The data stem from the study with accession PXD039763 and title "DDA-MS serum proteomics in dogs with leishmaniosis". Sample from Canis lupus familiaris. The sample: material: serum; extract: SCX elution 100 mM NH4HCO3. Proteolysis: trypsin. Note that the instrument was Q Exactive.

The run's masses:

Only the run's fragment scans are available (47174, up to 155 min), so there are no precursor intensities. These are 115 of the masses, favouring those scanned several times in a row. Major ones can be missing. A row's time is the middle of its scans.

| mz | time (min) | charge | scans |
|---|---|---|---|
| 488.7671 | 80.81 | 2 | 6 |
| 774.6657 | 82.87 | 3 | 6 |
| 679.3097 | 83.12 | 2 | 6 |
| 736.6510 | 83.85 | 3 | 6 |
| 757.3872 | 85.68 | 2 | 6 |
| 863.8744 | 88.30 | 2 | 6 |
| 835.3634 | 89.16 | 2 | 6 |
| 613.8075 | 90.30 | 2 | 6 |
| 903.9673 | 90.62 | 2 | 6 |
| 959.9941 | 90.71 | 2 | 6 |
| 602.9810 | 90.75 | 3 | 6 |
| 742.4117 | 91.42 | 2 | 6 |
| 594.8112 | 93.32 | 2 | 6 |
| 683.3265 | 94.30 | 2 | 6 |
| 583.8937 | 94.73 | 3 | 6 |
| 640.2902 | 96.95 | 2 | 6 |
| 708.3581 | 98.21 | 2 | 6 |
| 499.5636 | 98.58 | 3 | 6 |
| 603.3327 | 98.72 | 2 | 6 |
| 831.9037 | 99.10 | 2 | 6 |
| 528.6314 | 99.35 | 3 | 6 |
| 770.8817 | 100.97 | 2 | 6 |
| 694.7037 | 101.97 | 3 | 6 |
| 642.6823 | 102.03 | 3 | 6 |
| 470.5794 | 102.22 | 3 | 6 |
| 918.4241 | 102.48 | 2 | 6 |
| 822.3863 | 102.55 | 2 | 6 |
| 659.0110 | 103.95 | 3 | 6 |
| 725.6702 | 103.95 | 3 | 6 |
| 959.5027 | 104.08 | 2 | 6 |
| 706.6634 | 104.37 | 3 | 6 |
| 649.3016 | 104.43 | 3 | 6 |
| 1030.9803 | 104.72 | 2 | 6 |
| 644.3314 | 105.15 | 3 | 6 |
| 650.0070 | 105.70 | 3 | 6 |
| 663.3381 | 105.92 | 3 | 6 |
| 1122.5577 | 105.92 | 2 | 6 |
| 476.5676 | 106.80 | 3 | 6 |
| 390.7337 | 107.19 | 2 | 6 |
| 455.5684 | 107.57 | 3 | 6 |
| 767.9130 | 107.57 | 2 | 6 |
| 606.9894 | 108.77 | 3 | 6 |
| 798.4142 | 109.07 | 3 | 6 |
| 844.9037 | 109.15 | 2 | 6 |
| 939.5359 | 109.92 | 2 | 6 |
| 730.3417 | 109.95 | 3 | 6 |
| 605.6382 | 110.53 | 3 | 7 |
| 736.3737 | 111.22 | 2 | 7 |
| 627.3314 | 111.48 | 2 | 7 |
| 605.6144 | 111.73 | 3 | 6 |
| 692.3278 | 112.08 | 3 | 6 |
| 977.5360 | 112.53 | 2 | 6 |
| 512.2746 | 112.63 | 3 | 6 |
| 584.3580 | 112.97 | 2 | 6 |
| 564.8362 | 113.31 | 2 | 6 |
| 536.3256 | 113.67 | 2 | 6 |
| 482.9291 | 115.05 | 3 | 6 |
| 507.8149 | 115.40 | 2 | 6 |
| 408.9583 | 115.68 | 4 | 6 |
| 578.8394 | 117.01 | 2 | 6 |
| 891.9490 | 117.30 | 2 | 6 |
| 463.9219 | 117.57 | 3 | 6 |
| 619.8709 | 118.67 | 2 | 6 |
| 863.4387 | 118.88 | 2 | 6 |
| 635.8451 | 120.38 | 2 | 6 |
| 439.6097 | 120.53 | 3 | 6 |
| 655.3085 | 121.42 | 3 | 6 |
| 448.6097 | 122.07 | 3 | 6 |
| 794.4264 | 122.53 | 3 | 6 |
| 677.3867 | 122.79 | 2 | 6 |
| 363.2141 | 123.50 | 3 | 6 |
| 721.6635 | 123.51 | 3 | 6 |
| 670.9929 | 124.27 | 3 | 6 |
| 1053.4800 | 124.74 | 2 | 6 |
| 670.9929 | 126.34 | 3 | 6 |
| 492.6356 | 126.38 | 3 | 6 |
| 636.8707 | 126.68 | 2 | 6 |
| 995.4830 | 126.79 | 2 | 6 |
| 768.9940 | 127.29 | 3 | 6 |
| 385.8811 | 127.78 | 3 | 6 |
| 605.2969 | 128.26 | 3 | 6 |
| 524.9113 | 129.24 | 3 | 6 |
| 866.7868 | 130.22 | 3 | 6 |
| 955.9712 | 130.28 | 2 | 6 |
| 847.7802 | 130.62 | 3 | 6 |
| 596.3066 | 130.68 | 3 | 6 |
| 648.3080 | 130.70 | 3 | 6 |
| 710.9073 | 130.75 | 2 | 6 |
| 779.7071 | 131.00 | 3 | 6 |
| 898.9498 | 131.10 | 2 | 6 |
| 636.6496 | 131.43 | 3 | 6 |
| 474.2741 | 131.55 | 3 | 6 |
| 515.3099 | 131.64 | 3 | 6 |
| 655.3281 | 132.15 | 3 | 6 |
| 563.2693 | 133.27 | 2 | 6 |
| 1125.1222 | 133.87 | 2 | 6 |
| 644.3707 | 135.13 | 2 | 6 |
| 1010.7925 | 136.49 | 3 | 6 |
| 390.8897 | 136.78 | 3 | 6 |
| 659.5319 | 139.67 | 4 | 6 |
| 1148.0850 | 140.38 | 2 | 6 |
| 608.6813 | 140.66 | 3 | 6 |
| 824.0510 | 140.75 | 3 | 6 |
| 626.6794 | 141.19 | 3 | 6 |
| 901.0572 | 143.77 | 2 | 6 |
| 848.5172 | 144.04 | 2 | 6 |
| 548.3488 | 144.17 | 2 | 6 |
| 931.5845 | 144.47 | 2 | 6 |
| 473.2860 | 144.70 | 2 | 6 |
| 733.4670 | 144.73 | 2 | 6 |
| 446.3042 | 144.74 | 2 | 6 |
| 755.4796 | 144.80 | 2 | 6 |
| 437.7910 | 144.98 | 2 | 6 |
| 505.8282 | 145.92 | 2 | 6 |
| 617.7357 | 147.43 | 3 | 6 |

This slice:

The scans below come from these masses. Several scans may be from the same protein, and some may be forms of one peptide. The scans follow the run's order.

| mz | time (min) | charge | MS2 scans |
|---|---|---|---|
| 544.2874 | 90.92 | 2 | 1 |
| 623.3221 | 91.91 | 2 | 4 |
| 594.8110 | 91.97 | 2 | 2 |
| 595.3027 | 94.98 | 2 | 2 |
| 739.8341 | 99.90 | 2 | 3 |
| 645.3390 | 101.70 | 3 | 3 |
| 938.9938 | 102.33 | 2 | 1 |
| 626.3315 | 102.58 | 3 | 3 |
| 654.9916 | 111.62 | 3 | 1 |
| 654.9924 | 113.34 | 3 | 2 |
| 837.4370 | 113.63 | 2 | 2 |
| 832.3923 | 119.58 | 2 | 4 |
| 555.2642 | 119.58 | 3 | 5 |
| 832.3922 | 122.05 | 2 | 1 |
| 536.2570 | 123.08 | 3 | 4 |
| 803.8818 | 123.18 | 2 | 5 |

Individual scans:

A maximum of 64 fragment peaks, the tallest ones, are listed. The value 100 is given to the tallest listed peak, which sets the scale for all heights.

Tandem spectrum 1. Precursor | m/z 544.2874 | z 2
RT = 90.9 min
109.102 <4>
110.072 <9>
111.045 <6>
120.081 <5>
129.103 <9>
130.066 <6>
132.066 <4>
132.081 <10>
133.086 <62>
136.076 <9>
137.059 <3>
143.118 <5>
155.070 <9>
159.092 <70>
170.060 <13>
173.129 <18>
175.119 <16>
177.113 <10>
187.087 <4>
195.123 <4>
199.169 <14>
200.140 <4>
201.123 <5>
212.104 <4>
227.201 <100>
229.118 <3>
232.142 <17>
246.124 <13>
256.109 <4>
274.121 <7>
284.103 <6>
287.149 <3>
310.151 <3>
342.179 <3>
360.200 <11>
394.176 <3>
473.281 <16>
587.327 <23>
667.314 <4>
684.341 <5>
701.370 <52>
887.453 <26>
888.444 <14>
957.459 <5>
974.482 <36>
Assignment: ISWNNLQGR
How sure: 0.99
Interpreted peaks: 159.09 is imm(W), 173.13 is a2, 175.12 is y1, 201.12 is b2, 232.14 is y2, 246.12 is internal SW-28, 256.11 is internal SW-18, 274.12 is internal SW, 342.18 is internal NNL, 360.20 is y3, 473.28 is y4, 587.33 is y5, 684.34 is y6-17, 701.37 is y6, 887.45 is y7, 957.46 is y8-17, 974.48 is y8

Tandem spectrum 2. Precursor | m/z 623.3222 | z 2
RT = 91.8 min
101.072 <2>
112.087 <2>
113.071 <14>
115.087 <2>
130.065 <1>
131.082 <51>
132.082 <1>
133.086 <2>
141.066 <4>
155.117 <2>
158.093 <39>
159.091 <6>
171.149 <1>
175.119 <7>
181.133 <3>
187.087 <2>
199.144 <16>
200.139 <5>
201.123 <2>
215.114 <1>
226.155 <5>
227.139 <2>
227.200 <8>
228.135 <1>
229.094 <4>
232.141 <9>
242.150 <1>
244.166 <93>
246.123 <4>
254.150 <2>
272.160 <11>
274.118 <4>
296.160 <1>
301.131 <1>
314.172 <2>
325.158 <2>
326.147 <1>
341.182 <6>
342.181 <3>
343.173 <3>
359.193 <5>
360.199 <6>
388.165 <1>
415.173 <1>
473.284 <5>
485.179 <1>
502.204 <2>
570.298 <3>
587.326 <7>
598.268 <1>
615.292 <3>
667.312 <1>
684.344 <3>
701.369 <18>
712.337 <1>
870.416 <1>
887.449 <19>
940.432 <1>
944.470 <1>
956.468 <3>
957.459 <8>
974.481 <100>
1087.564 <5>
Relative to scan 1, this peptide measures about 158.07 Da heavier. The peaks in common include scan 1's y1, y2, y3, y4, y5, y6, y7 and y8. Shifted by that mass: that scan's b2 to 359.19 (b3 here).
Assignment: (+57.02)-TISWNNLQGR
How sure: 0.85
Next best: something else [0.15]
Interpreted peaks: 101.07 is imm(Q), 112.09 is imm(R-17), 131.08 is a1, 158.09 is y1-17, 159.09 is imm(W), 175.12 is y1, 200.14 is internal NL-28, 201.12 is internal IS, 215.11 is y2-17, 228.14 is internal NL, 229.09 is internal NN, 232.14 is y2, 242.15 is internal LQ, 244.17 is a2, 246.12 is internal SW-28, 254.15 is b2-18, 272.16 is b2, 274.12 is internal SW, 301.13 is internal WN, 341.18 is b3-18, 343.17 is y3-17, 359.19 is b3, 360.20 is y3, 415.17 is internal WNN, 473.28 is y4, 502.20 is internal SWNN, 570.30 is y5-17, 587.33 is y5, 684.34 is y6-17, 701.37 is y6, 870.42 is y7-17, 887.45 is y7, 956.47 is y8-18, 957.46 is y8-17, 974.48 is y8, 1087.56 is y9

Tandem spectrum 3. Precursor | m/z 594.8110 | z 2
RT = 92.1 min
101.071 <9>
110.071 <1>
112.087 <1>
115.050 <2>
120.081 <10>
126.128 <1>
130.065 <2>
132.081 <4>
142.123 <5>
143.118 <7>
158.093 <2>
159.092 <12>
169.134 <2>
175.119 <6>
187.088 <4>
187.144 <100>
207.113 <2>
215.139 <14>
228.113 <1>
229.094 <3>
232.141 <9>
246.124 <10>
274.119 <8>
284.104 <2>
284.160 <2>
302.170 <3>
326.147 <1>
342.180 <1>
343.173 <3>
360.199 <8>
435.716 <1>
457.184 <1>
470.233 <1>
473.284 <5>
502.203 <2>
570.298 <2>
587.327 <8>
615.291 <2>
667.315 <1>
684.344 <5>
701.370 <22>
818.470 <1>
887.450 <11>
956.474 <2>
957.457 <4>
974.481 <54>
Relative to scan 2, this peptide measures about 57.02 Da lighter. Shared peaks include scan 2's y1, y2, y3, y4, y5, y6, y7 and y8. Shifted by that mass: that scan's b2 to 215.14, b3 to 302.17.
Assignment: TISWNNLQGR
How sure: 0.99
Interpreted peaks: 101.07 is imm(Q), 112.09 is imm(R-17), 158.09 is y1-17, 159.09 is imm(W), 175.12 is y1, 187.14 is a2, 215.14 is b2, 229.09 is internal NN, 232.14 is y2, 246.12 is internal SW-28, 274.12 is internal SW, 284.16 is b3-18, 302.17 is b3, 342.18 is internal NNL, 343.17 is y3-17, 360.20 is y3, 435.72 is y7-17^2, 470.23 is internal NNLQ, 473.28 is y4, 502.20 is internal SWNN, 570.30 is y5-17, 587.33 is y5, 684.34 is y6-17, 701.37 is y6, 887.45 is y7, 956.47 is y8-18, 957.46 is y8-17, 974.48 is y8

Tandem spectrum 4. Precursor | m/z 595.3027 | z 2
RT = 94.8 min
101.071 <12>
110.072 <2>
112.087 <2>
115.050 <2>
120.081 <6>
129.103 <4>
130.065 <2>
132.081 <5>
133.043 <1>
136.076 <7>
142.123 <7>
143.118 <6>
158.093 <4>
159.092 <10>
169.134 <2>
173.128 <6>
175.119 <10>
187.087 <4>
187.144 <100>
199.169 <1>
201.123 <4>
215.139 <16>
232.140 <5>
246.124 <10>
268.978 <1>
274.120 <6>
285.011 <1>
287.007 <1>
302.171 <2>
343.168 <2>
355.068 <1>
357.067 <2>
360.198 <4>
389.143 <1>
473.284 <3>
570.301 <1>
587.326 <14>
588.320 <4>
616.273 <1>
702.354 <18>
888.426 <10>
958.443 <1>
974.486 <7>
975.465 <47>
Relative to scan 3, the neutral mass is about 0.98 Da heavier. Shared peaks include that scan's b2, b3, y1, y2, y3, y4 and y5. Moved by the same mass: that scan's y6 to 702.35, y7 to 888.43, y8 to 975.47.
Assignment: TISWN(+0.98)NLQGR
How sure: 0.98
Interpreted peaks: 101.07 is imm(Q), 112.09 is imm(R-17), 158.09 is y1-17, 159.09 is imm(W), 173.13 is internal IS-28, 175.12 is y1, 187.14 is a2, 201.12 is internal IS, 215.14 is b2, 232.14 is y2, 246.12 is internal SW-28, 274.12 is internal SW, 302.17 is b3, 360.20 is y3, 389.14 is internal SWN(+0.98), 473.28 is y4, 570.30 is y5-17, 587.33 is y5, 702.35 is y6, 888.43 is y7, 958.44 is y8-17, 975.47 is y8

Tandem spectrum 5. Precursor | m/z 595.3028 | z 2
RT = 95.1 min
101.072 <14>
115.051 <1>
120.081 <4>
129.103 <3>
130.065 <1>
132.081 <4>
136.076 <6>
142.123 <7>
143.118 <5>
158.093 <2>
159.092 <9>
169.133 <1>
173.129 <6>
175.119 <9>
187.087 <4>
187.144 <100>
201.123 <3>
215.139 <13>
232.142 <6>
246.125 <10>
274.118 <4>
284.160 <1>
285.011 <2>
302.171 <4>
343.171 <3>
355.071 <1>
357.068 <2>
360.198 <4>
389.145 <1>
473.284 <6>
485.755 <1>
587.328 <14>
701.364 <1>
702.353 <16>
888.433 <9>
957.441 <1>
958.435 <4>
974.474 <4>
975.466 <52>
The same precursor as scan 4 and at about the same time. Shared peaks include scan 4's y1, y2, y3, y4, y5, y6, y7 and y8.
Assignment: TISWN(+0.98)NLQGR
How sure: 0.98
Interpreted peaks: 101.07 is imm(Q), 158.09 is y1-17, 159.09 is imm(W), 173.13 is internal IS-28, 175.12 is y1, 187.14 is a2, 201.12 is internal IS, 215.14 is b2, 232.14 is y2, 246.13 is internal SW-28, 274.12 is internal SW, 284.16 is b3-18, 302.17 is b3, 343.17 is y3-17, 360.20 is y3, 389.15 is internal SWN(+0.98), 473.28 is y4, 587.33 is y5, 702.35 is y6, 888.43 is y7, 958.44 is y8-17, 975.47 is y8

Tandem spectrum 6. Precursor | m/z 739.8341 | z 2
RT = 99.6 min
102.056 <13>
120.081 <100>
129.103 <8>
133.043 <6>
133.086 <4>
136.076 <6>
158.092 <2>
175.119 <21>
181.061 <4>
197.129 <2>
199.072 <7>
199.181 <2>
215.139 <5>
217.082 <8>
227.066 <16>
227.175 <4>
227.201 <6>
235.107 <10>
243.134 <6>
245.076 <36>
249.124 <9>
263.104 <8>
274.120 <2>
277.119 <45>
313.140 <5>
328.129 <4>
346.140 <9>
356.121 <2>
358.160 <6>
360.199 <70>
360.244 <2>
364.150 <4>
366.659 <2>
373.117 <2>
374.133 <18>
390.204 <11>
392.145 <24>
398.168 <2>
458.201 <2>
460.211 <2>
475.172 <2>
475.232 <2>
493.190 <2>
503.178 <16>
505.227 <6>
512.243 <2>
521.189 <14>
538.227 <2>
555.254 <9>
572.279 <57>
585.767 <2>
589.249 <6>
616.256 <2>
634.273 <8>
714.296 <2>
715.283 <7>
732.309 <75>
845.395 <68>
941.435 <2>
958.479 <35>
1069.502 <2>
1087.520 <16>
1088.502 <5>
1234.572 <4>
Assignment: EDFELLC(+57.02)PDGQR
How sure: 0.99
Interpreted peaks: 102.06 is a1, 120.08 is imm(F), 133.04 is imm(C(cam)), 158.09 is y1-17, 175.12 is y1, 199.18 is internal LL-28, 215.14 is internal EL-28, 217.08 is a2, 227.07 is b2-18, 227.18 is internal LL, 235.11 is internal DF-28, 243.13 is internal EL, 245.08 is b2, 249.12 is internal FE-28, 263.10 is internal DF, 274.12 is internal LC(+57.02), 277.12 is internal FE, 360.20 is y3, 364.15 is a3, 366.66 is y6^2, 373.12 is internal C(+57.02)PD, 374.13 is b3-18, 390.20 is internal FEL, 392.15 is b3, 398.17 is internal PDGQ, 458.20 is y4-17, 493.19 is a4, 503.18 is b4-18, 505.23 is internal DFEL, 521.19 is b4, 555.25 is y5-17, 572.28 is y5, 616.26 is b5-18, 634.27 is b5, 714.30 is y6-18, 715.28 is y6-17, 732.31 is y6, 845.40 is y7, 958.48 is y8, 1069.50 is y9-18, 1087.52 is y9

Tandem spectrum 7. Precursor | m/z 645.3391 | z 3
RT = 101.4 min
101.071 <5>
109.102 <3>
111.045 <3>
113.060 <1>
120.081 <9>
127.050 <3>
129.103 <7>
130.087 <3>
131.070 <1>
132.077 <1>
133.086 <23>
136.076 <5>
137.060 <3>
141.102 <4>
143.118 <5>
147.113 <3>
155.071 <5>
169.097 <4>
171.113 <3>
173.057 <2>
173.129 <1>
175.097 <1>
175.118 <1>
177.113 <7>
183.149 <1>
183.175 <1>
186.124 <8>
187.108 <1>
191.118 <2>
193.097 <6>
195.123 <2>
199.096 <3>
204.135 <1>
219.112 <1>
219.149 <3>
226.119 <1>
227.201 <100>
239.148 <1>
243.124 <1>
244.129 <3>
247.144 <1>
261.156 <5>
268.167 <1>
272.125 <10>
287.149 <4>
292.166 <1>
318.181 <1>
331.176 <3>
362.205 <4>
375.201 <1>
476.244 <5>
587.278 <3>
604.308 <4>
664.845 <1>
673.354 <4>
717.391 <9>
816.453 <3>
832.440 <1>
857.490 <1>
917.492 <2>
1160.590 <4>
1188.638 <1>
Assignment: GDVAFVK(+57.02)DQTVLQNTGGK
How sure: 0.65
Next best: GDVAFVKD(+57.02)QTVLQNTGGK [0.10]; something else [0.25]
Interpreted peaks (top candidate): 101.07 is imm(Q), 120.08 is imm(F), 129.10 is y1-18, 130.09 is y1-17, 147.11 is y1, 173.06 is b2, 186.12 is y2-18, 187.11 is y2-17, 204.14 is y2, 244.13 is a3, 261.16 is y3, 272.13 is b3, 318.18 is internal VAF, 362.21 is y4, 476.24 is y5, 587.28 is y6-17, 604.31 is y6, 664.85 is y12-17^2, 673.35 is y12^2, 717.39 is y7, 816.45 is y8, 917.49 is y9, 1160.59 is y11

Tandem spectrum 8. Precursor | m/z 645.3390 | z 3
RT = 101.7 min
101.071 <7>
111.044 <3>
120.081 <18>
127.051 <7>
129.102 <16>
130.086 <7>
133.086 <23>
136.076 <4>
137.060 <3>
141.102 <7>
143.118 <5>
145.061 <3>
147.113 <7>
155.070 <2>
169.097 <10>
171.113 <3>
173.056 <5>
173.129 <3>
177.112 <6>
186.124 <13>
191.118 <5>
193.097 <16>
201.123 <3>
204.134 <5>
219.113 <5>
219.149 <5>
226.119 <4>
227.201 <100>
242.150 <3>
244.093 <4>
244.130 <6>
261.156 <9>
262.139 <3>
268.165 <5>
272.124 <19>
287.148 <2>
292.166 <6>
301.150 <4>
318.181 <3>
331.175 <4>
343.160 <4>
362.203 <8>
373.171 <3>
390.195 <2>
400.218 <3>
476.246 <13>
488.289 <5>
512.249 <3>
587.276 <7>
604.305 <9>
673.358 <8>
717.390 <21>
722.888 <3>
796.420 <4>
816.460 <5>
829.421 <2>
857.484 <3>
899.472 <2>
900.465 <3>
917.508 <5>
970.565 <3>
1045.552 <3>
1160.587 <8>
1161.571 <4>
Assignment: GDVAFVK(+57.02)DQTVLQNTGGK
How sure: 0.65
Next best: GDVAFVKD(+57.02)QTVLQNTGGK [0.05]; something else [0.30]
Interpreted peaks (top candidate): 101.07 is imm(Q), 120.08 is imm(F), 129.10 is y1-18, 130.09 is y1-17, 145.06 is a2, 147.11 is y1, 173.06 is b2, 186.12 is y2-18, 204.13 is y2, 244.13 is a3, 261.16 is y3, 272.12 is b3, 318.18 is internal VAF, 343.16 is b4, 362.20 is y4, 400.22 is y8-17^2, 476.25 is y5, 587.28 is y6-17, 604.31 is y6, 673.36 is y12^2, 717.39 is y7, 722.89 is y13^2, 796.42 is y14^2, 816.46 is y8, 900.47 is y9-17, 917.51 is y9, 1045.55 is y10, 1160.59 is y11

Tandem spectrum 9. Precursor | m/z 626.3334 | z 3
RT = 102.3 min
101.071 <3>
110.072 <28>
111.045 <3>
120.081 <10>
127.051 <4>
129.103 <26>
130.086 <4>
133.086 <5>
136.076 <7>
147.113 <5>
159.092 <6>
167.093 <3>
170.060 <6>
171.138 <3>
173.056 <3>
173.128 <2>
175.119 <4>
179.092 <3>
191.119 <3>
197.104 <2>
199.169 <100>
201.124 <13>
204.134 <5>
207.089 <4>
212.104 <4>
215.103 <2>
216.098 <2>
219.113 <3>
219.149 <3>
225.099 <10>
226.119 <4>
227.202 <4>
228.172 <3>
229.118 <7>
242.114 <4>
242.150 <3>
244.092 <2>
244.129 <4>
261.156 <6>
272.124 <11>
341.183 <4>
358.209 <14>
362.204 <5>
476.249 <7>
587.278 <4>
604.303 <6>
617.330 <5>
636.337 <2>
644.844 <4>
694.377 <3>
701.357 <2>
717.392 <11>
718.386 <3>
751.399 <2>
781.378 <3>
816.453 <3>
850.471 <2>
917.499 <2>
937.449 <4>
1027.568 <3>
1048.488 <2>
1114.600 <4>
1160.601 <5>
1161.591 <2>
Assignment: GDVAFVKDQTVLQNTGGK
How sure: 0.99
Interpreted peaks: 101.07 is imm(Q), 120.08 is imm(F), 129.10 is y1-18, 130.09 is y1-17, 147.11 is y1, 173.06 is b2, 204.13 is y2, 216.10 is internal TGG, 244.13 is a3, 261.16 is y3, 272.12 is b3, 362.20 is y4, 476.25 is y5, 587.28 is y6-17, 604.30 is y6, 636.34 is y12-17^2, 644.84 is y12^2, 694.38 is y13^2, 717.39 is b7, 816.45 is y8, 917.50 is y9, 1027.57 is y10-18, 1160.60 is b11

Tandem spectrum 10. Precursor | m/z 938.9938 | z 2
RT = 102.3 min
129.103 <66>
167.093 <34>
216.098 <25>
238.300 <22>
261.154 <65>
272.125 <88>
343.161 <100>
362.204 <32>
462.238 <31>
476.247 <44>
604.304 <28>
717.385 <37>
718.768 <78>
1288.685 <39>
The same neutral mass as scan 9, in a different charge state and at about the same time. Shared peaks include scan 9's b3, b7, y3, y4, y5 and y6.
Assignment: GDVAFVKDQTVLQNTGGK
How sure: 0.90
Interpreted peaks: 129.10 is y1-18, 216.10 is internal NT, 261.15 is y3, 272.13 is b3, 343.16 is b4, 362.20 is y4, 476.25 is y5, 604.30 is y6, 717.39 is b7, 1288.69 is y12

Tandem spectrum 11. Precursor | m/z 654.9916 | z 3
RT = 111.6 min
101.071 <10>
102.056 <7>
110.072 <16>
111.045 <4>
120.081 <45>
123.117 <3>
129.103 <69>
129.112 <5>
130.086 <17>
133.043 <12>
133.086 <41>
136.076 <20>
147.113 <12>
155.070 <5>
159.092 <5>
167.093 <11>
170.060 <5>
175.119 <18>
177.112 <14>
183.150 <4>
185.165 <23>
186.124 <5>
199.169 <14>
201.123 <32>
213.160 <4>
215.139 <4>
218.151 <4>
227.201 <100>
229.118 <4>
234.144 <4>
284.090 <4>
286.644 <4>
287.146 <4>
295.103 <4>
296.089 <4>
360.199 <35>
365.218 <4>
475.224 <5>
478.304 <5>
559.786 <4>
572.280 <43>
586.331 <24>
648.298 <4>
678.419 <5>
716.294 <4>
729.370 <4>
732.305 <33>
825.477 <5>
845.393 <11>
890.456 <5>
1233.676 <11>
Compared with scan 6, this peptide measures about 484.30 Da heavier. Shared peaks include that scan's y1, y3, y5, y6 and y7. Moved by the same mass: that scan's b2 to 729.37 (b6 here).
Assignment: DLKKEDFELLC(+57.02)PDGQR
How sure: 0.99
Interpreted peaks: 101.07 is imm(Q), 102.06 is imm(E), 120.08 is imm(F), 129.11 is imm(R), 133.04 is imm(C(cam)), 175.12 is y1, 201.12 is a2, 229.12 is b2, 286.64 is y5^2, 360.20 is y3, 475.22 is y4, 559.79 is b9^2, 572.28 is y5, 729.37 is b6, 732.31 is y6, 845.39 is y7

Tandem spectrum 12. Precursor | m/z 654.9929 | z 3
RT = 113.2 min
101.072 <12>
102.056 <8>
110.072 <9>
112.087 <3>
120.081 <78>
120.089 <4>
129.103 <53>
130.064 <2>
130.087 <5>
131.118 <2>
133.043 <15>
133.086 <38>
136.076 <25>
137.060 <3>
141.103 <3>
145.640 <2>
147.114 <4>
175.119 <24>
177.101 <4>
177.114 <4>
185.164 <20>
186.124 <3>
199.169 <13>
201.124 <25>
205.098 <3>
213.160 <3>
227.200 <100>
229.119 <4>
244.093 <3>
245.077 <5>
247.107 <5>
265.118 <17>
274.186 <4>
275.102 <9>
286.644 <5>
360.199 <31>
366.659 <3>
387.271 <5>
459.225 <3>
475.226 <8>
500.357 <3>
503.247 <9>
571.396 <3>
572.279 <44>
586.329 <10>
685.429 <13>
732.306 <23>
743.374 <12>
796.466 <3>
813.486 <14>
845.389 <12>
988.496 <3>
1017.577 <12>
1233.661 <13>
The same precursor as scan 11, but 2 min later. Shared peaks include scan 11's b2, y1, y3, y4, y5, y5^2, y6 and y7.
Assignment: DLKKEDFELLC(+57.02)PDGQR
How sure: 0.99
Interpreted peaks: 101.07 is imm(Q), 102.06 is imm(E), 112.09 is imm(R-17), 120.08 is imm(F), 133.04 is imm(C(cam)), 175.12 is y1, 201.12 is a2, 229.12 is b2, 286.64 is y5^2, 360.20 is y3, 366.66 is y6^2, 475.23 is y4, 503.25 is b8^2, 572.28 is y5, 732.31 is y6, 845.39 is y7

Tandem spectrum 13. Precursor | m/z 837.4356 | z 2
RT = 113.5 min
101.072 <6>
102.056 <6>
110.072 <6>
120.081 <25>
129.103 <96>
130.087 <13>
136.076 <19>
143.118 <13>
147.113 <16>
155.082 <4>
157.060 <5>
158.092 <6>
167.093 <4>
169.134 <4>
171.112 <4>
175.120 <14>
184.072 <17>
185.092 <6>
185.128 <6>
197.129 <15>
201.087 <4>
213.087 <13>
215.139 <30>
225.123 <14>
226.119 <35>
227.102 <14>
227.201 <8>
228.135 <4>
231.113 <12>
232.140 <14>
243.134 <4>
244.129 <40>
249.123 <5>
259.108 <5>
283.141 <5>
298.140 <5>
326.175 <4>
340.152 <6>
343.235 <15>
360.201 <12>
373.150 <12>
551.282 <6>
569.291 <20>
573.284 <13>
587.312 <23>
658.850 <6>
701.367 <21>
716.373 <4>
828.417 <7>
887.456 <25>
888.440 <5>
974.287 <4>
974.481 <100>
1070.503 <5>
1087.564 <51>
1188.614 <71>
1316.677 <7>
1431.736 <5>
Compared with scan 2, the neutral mass is about 428.23 Da heavier. Shared peaks include that scan's y1, y2, y3, y6, y7, y8 and y9.
Assignment: ELDKTISWNNLQGR
How sure: 0.99
Interpreted peaks: 101.07 is imm(Q), 102.06 is a1, 158.09 is y1-17, 175.12 is y1, 215.14 is a2, 225.12 is b2-18, 228.14 is internal NL, 232.14 is y2, 243.13 is b2, 244.13 is internal DK, 340.15 is b3-18, 343.24 is internal KTI, 360.20 is y3, 569.29 is b5-18, 587.31 is b5, 658.85 is y11^2, 701.37 is y6, 716.37 is y12^2, 887.46 is y7, 974.48 is y8, 1070.50 is b9-17, 1087.56 is y9, 1188.61 is y10, 1431.74 is y12

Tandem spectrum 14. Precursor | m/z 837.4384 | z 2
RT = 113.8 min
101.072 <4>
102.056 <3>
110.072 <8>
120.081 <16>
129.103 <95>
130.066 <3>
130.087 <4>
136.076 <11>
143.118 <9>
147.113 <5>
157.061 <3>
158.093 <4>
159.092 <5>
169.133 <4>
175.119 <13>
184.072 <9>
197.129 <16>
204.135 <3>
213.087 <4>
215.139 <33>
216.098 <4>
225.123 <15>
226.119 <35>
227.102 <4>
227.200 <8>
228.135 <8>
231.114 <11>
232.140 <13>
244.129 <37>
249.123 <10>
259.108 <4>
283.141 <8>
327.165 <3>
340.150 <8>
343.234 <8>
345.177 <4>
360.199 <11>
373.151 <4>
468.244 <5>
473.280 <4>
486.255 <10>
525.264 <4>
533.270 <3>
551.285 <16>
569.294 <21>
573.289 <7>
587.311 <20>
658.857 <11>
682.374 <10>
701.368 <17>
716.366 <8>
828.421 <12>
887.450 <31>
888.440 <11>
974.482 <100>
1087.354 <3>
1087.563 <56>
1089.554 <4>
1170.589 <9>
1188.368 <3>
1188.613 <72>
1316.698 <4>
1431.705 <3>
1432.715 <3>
The same precursor as scan 13 and at about the same time. Shared peaks include scan 13's y2, y3, y6, y7, y8, y10, y11^2 and y12^2.
Assignment: ELDKTISWNNLQGR
How sure: 0.99
Interpreted peaks: 101.07 is imm(Q), 102.06 is a1, 158.09 is y1-17, 159.09 is imm(W), 175.12 is y1, 215.14 is a2, 225.12 is b2-18, 228.14 is internal NL, 232.14 is y2, 244.13 is internal DK, 327.17 is internal DKT-18, 340.15 is b3-18, 343.23 is internal KTI, 345.18 is internal DKT, 360.20 is y3, 468.24 is b4-18, 473.28 is y4, 486.26 is b4, 569.29 is b5-18, 587.31 is b5, 658.86 is y11^2, 682.37 is b6-18, 701.37 is y6, 716.37 is y12^2, 828.42 is p-18^2, 887.45 is y7, 974.48 is y8, 1170.59 is y10-18, 1188.61 is y10, 1316.70 is y11

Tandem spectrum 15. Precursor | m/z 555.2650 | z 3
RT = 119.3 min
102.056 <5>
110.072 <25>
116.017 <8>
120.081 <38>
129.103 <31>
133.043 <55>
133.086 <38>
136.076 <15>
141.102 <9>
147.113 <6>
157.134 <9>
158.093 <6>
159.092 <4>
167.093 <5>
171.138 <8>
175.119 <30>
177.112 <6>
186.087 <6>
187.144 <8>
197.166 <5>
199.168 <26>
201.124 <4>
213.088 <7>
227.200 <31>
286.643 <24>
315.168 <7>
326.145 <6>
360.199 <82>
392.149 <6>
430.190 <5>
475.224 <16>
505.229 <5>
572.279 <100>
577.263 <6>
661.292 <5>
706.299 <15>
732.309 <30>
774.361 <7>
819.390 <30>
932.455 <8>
Compared with scan 6, this peptide measures about 185.12 Da heavier. Shared peaks include scan 6's y1, y3, y5 and y6. Moved by the same mass: that scan's b2 to 430.19 (b3 here), b3 to 577.26 (b4 here), b4 to 706.30 (b5 here), b5 to 819.39 (b6 here).
Assignment: KE(+57.02)DFELLC(+57.02)PDGQR
How sure: 0.60
Next best: (+57.02)-KEDFELLC(+57.02)PDGQR [0.05]; KED(+57.02)FELLC(+57.02)PDGQR [0.05]; something else [0.30]
Interpreted peaks (top candidate): 102.06 is imm(E), 120.08 is imm(F), 133.04 is imm(C(cam)), 158.09 is y1-17, 175.12 is y1, 186.09 is internal GQ, 213.09 is internal PD, 286.64 is y5^2, 315.17 is b2, 360.20 is y3, 430.19 is b3, 475.22 is y4, 505.23 is internal DFEL, 572.28 is y5, 577.26 is b4, 706.30 is b5, 732.31 is y6, 819.39 is b6

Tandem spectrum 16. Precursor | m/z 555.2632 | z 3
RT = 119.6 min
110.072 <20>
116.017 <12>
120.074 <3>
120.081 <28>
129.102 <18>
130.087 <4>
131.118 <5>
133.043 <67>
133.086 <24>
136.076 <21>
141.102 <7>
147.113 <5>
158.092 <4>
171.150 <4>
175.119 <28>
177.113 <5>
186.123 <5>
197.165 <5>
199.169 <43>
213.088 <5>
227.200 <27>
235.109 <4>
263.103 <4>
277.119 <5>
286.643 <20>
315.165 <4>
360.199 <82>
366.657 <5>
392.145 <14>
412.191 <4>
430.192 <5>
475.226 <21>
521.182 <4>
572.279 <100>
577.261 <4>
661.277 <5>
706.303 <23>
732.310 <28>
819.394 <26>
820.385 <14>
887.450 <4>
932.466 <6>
Assignment: (+57.02)-KEDFELLC(+57.02)PDGQR
How sure: 0.40
Next best: KE(+57.02)DFELLC(+57.02)PDGQR [0.30]; K(+57.02)EDFELLC(+57.02)PDGQR [0.15]
Interpreted peaks (top candidate): 120.08 is imm(F), 133.04 is imm(C(cam)), 158.09 is y1-17, 175.12 is y1, 186.12 is b1, 213.09 is internal PD, 235.11 is internal DF-28, 263.10 is internal DF, 277.12 is internal FE, 286.64 is y5^2, 315.17 is b2, 360.20 is y3, 366.66 is y6^2, 392.15 is internal EDF, 430.19 is b3, 475.23 is y4, 572.28 is y5, 577.26 is b4, 706.30 is b5, 732.31 is y6, 819.39 is b6, 932.47 is b7

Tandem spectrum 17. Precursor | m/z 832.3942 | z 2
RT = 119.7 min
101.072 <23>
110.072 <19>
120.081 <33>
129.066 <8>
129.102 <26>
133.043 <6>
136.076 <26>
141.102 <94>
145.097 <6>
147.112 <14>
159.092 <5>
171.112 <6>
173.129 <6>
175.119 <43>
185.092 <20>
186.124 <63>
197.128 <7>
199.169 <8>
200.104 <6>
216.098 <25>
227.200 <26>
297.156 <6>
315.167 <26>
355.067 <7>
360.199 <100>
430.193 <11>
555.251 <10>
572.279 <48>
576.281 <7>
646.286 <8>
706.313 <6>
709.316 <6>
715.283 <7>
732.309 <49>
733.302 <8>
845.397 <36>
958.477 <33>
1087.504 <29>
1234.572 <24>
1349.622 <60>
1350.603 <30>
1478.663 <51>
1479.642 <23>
Compared with scan 6, this peptide measures about 185.12 Da heavier. Shared peaks include that scan's y1, y3, y5, y6, y7 and y8. Shifted by that mass: that scan's b2 to 430.19 (b3 here).
Assignment: (+57.02)-KEDFELLC(+57.02)PDGQR
How sure: 0.85
Next best: something else [0.15]
Interpreted peaks: 101.07 is imm(Q), 120.08 is imm(F), 133.04 is imm(C(cam)), 175.12 is y1, 186.12 is b1, 297.16 is b2-18, 315.17 is b2, 360.20 is y3, 430.19 is b3, 555.25 is y5-17, 572.28 is y5, 715.28 is y6-17, 732.31 is y6, 845.40 is y7, 958.48 is y8, 1349.62 is y11, 1478.66 is y12

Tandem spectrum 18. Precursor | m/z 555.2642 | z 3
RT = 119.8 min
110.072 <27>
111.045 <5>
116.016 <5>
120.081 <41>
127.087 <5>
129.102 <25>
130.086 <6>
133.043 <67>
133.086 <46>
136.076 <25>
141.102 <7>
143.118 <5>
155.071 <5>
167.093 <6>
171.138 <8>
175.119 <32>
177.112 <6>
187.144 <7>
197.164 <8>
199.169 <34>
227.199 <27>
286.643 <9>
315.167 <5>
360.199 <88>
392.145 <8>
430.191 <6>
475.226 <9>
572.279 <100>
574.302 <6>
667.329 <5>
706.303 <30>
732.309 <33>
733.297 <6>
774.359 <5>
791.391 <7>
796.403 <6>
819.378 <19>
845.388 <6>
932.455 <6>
Same neutral mass as scan 17, in a different charge state and at about the same time. A modification may sit on another residue here, which would move the fragments between the two sites. Recurring here: scan 17's b2, b3, y1, y3, y5, y6 and y7.
Assignment: KE(+57.02)DFELLC(+57.02)PDGQR
How sure: 0.55
Next best: (+57.02)-KEDFELLC(+57.02)PDGQR [0.10]; KED(+57.02)FELLC(+57.02)PDGQR [0.05]; something else [0.30]
Interpreted peaks (top candidate): 120.08 is imm(F), 133.04 is imm(C(cam)), 175.12 is y1, 286.64 is y5^2, 315.17 is b2, 360.20 is y3, 392.15 is internal DFE, 430.19 is b3, 475.23 is y4, 572.28 is y5, 706.30 is b5, 732.31 is y6, 845.39 is y7

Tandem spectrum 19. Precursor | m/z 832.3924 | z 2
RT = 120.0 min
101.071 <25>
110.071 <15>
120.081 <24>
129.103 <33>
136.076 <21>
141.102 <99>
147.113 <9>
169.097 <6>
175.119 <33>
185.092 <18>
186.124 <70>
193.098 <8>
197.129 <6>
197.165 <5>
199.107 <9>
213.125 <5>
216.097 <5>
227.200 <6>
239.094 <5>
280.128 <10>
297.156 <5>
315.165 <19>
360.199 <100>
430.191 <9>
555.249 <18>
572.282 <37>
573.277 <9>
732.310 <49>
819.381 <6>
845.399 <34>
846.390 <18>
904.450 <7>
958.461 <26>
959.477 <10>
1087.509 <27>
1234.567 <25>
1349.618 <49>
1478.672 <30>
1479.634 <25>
The same precursor as scan 17 and at about the same time. The peaks in common include scan 17's y1, y3, y5, y6, y7, y8, y11 and y12.
Assignment: (+57.02)-KEDFELLC(+57.02)PDGQR
How sure: 0.80
Next best: K(+57.02)EDFELLC(+57.02)PDGQR [0.05]
Interpreted peaks (top candidate): 101.07 is imm(Q), 120.08 is imm(F), 175.12 is y1, 186.12 is b1, 297.16 is b2-18, 315.17 is b2, 360.20 is y3, 430.19 is b3, 555.25 is y5-17, 572.28 is y5, 732.31 is y6, 819.38 is b6, 845.40 is y7, 958.46 is y8, 1087.51 is y9, 1234.57 is y10, 1349.62 is y11, 1478.67 is y12

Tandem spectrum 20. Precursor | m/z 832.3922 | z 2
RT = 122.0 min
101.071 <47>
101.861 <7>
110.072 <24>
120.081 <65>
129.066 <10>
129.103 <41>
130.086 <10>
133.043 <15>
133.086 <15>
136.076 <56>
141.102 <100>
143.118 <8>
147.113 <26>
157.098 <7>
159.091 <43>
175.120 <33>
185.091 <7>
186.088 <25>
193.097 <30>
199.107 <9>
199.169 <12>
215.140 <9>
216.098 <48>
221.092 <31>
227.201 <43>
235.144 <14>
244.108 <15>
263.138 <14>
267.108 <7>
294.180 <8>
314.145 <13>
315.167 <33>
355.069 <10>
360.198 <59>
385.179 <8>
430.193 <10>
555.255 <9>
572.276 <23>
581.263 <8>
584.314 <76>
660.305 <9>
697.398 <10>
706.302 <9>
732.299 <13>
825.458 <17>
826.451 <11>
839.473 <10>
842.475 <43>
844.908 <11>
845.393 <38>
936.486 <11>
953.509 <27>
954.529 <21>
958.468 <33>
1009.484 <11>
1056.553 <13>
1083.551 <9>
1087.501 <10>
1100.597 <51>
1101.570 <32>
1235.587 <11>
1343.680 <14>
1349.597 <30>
The same precursor as scan 17, but 2 min later. A modification may sit on another residue here, which would move the fragments between the two sites. Recurring here: scan 17's b3, y1, y3, y5, y6, y7, y8 and y11.
Assignment: KE(+57.02)DFELLC(+57.02)PDGQR
How sure: 0.70
Next best: something else [0.30]
Interpreted peaks: 101.07 is imm(Q), 120.08 is imm(F), 133.04 is imm(C(cam)), 175.12 is y1, 315.17 is b2, 360.20 is y3, 430.19 is b3, 555.26 is y5-17, 572.28 is y5, 706.30 is b5, 732.30 is y6, 845.39 is y7, 958.47 is y8, 1087.50 is y9, 1349.60 is y11

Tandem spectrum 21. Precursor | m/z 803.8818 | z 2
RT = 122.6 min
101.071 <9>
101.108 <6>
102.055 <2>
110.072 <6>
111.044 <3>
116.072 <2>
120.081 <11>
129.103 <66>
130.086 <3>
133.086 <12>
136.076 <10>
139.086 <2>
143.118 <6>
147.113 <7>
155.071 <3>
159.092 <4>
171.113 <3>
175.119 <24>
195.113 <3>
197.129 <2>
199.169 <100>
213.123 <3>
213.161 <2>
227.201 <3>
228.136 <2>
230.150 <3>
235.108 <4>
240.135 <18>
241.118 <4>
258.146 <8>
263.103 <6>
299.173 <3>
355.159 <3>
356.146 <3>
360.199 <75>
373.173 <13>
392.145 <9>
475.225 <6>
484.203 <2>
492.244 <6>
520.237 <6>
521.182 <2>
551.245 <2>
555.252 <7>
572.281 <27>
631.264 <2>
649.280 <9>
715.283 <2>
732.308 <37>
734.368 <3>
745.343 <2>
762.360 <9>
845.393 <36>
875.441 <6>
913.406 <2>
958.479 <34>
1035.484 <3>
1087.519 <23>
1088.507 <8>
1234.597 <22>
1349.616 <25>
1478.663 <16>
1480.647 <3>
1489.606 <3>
Compared with scan 17, this peptide measures about 57.02 Da lighter. Shared peaks include scan 17's y1, y3, y5, y6, y7, y8, y11 and y12. Moved by the same mass: scan 17's b2 to 258.15, b3 to 373.17.
Assignment: KEDFELLC(+57.02)PDGQR
How sure: 0.99
Interpreted peaks: 101.07 is imm(Q), 101.11 is a1, 102.06 is imm(E), 120.08 is imm(F), 175.12 is y1, 230.15 is a2, 235.11 is internal DF-28, 240.14 is b2-18, 241.12 is b2-17, 258.15 is b2, 263.10 is internal DF, 355.16 is b3-18, 356.15 is b3-17, 360.20 is y3, 373.17 is b3, 392.15 is internal EDF, 475.23 is y4, 492.24 is a4, 520.24 is b4, 555.25 is y5-17, 572.28 is y5, 631.26 is b5-18, 649.28 is b5, 715.28 is y6-17, 732.31 is y6, 734.37 is a6, 745.34 is b6-17, 762.36 is b6, 845.39 is y7, 875.44 is b7, 958.48 is y8, 1035.48 is b8, 1087.52 is y9, 1234.60 is y10, 1349.62 is y11, 1478.66 is y12

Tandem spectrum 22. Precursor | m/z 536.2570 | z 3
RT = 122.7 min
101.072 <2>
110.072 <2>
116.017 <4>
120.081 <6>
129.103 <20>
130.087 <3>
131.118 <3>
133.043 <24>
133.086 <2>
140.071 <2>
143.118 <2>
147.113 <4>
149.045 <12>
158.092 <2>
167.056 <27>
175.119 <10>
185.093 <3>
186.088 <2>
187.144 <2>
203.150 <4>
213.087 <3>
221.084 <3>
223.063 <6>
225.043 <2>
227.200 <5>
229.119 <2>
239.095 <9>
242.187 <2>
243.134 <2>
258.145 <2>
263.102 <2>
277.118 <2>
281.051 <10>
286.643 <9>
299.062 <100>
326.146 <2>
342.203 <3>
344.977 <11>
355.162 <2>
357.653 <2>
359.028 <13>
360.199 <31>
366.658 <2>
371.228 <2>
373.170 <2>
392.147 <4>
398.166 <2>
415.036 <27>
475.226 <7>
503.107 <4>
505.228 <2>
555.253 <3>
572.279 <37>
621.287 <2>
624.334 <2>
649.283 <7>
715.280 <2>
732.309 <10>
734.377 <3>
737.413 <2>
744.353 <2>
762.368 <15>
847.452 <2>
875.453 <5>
Same neutral mass as scan 21, in a different charge state and at about the same time. Recurring here: that scan's b5, b6, b7, y1, y3, y4, y5 and y6.
Assignment: KEDFELLC(+57.02)PDGQR
How sure: 0.99
Interpreted peaks: 101.07 is imm(Q), 120.08 is imm(F), 133.04 is imm(C(cam)), 158.09 is y1-17, 175.12 is y1, 258.15 is b2, 286.64 is y5^2, 355.16 is b3-18, 357.65 is y6-18^2, 360.20 is y3, 366.66 is y6^2, 373.17 is b3, 392.15 is internal EDF, 398.17 is internal PDGQ, 475.23 is y4, 505.23 is internal DFEL, 555.25 is y5-17, 572.28 is y5, 621.29 is a5, 649.28 is b5, 715.28 is y6-17, 732.31 is y6, 734.38 is a6, 744.35 is b6-18, 762.37 is b6, 847.45 is a7, 875.45 is b7

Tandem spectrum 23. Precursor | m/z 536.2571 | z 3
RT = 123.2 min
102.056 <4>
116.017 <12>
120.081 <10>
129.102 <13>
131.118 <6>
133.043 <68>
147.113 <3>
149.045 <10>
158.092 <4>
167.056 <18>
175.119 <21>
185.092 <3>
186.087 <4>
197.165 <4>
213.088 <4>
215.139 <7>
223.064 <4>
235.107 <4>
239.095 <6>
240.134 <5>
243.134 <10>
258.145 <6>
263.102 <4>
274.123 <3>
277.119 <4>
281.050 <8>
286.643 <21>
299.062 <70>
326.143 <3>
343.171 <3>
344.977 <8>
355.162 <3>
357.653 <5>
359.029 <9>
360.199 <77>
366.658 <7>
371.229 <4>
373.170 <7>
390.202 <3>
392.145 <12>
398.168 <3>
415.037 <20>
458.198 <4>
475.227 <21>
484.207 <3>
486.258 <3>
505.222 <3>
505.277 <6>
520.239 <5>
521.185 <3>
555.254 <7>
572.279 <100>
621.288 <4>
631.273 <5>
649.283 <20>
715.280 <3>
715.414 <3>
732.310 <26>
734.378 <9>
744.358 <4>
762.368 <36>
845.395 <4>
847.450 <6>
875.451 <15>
The same precursor as scan 22. Shared peaks include scan 22's b7, y1, y3, y4, y5, y5^2, y6 and y6^2.
Assignment: KEDFELLC(+57.02)PDGQR
How sure: 0.99
Interpreted peaks: 102.06 is imm(E), 120.08 is imm(F), 133.04 is imm(C(cam)), 158.09 is y1-17, 175.12 is y1, 185.09 is internal PD-28, 186.09 is internal GQ, 213.09 is internal PD, 215.14 is internal EL-28, 235.11 is internal DF-28, 240.13 is b2-18, 243.13 is internal EL, 258.15 is b2, 263.10 is internal DF, 274.12 is internal LC(+57.02), 277.12 is internal FE, 286.64 is y5^2, 343.17 is y3-17, 355.16 is b3-18, 357.65 is y6-18^2, 360.20 is y3, 366.66 is y6^2, 373.17 is b3, 390.20 is internal FEL, 392.15 is internal EDF, 398.17 is internal PDGQ, 458.20 is y4-17, 475.23 is y4, 520.24 is b4, 521.19 is internal EDFE, 555.25 is y5-17, 572.28 is y5, 621.29 is a5, 631.27 is b5-18, 649.28 is b5, 715.28 is y6-17, 732.31 is y6, 744.36 is b6-18, 762.37 is b6, 845.40 is y7, 847.45 is a7, 875.45 is b7

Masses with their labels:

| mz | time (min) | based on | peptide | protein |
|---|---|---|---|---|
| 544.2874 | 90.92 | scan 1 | ISWNNLQGR | INHCA |
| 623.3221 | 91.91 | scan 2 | (+57.02)-TISWNNLQGR | INHCA |
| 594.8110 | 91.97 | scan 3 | TISWNNLQGR | INHCA |
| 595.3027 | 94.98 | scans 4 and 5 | TISWN(+0.98)NLQGR | INHCA |
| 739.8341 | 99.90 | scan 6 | EDFELLC(+57.02)PDGQR | INHCA |
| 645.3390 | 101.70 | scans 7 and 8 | GDVAFVK(+57.02)DQTVLQNTGGK (uncertain) | INHCA, if the peptide is right |
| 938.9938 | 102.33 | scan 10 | GDVAFVKDQTVLQNTGGK | INHCA |
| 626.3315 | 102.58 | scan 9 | GDVAFVKDQTVLQNTGGK | INHCA |
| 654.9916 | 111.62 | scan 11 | DLKKEDFELLC(+57.02)PDGQR | INHCA |
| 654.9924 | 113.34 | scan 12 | DLKKEDFELLC(+57.02)PDGQR | INHCA |
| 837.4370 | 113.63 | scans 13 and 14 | ELDKTISWNNLQGR | INHCA |
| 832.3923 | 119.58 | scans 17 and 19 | (+57.02)-KEDFELLC(+57.02)PDGQR | INHCA |
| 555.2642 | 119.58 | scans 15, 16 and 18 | KE(+57.02)DFELLC(+57.02)PDGQR (uncertain) | INHCA, if the peptide is right |
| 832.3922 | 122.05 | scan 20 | KE(+57.02)DFELLC(+57.02)PDGQR (uncertain) | INHCA, if the peptide is right |
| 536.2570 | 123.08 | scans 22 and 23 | KEDFELLC(+57.02)PDGQR | INHCA |
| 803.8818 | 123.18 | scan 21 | KEDFELLC(+57.02)PDGQR | INHCA |

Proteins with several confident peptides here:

- Scans 1, 2, 3, 4, 5, 6, 9, 10, 11, 12, 13, 14, 16, 17, 19, 21, 22 and 23: 7 peptides of Serotransferrin (INHCA, A0A8C0TKF4). These scans cover residues 508-521, 605-622 and 630-645 of its 756 residues. Scans 7, 8, 15, 18 and 20 may belong here too.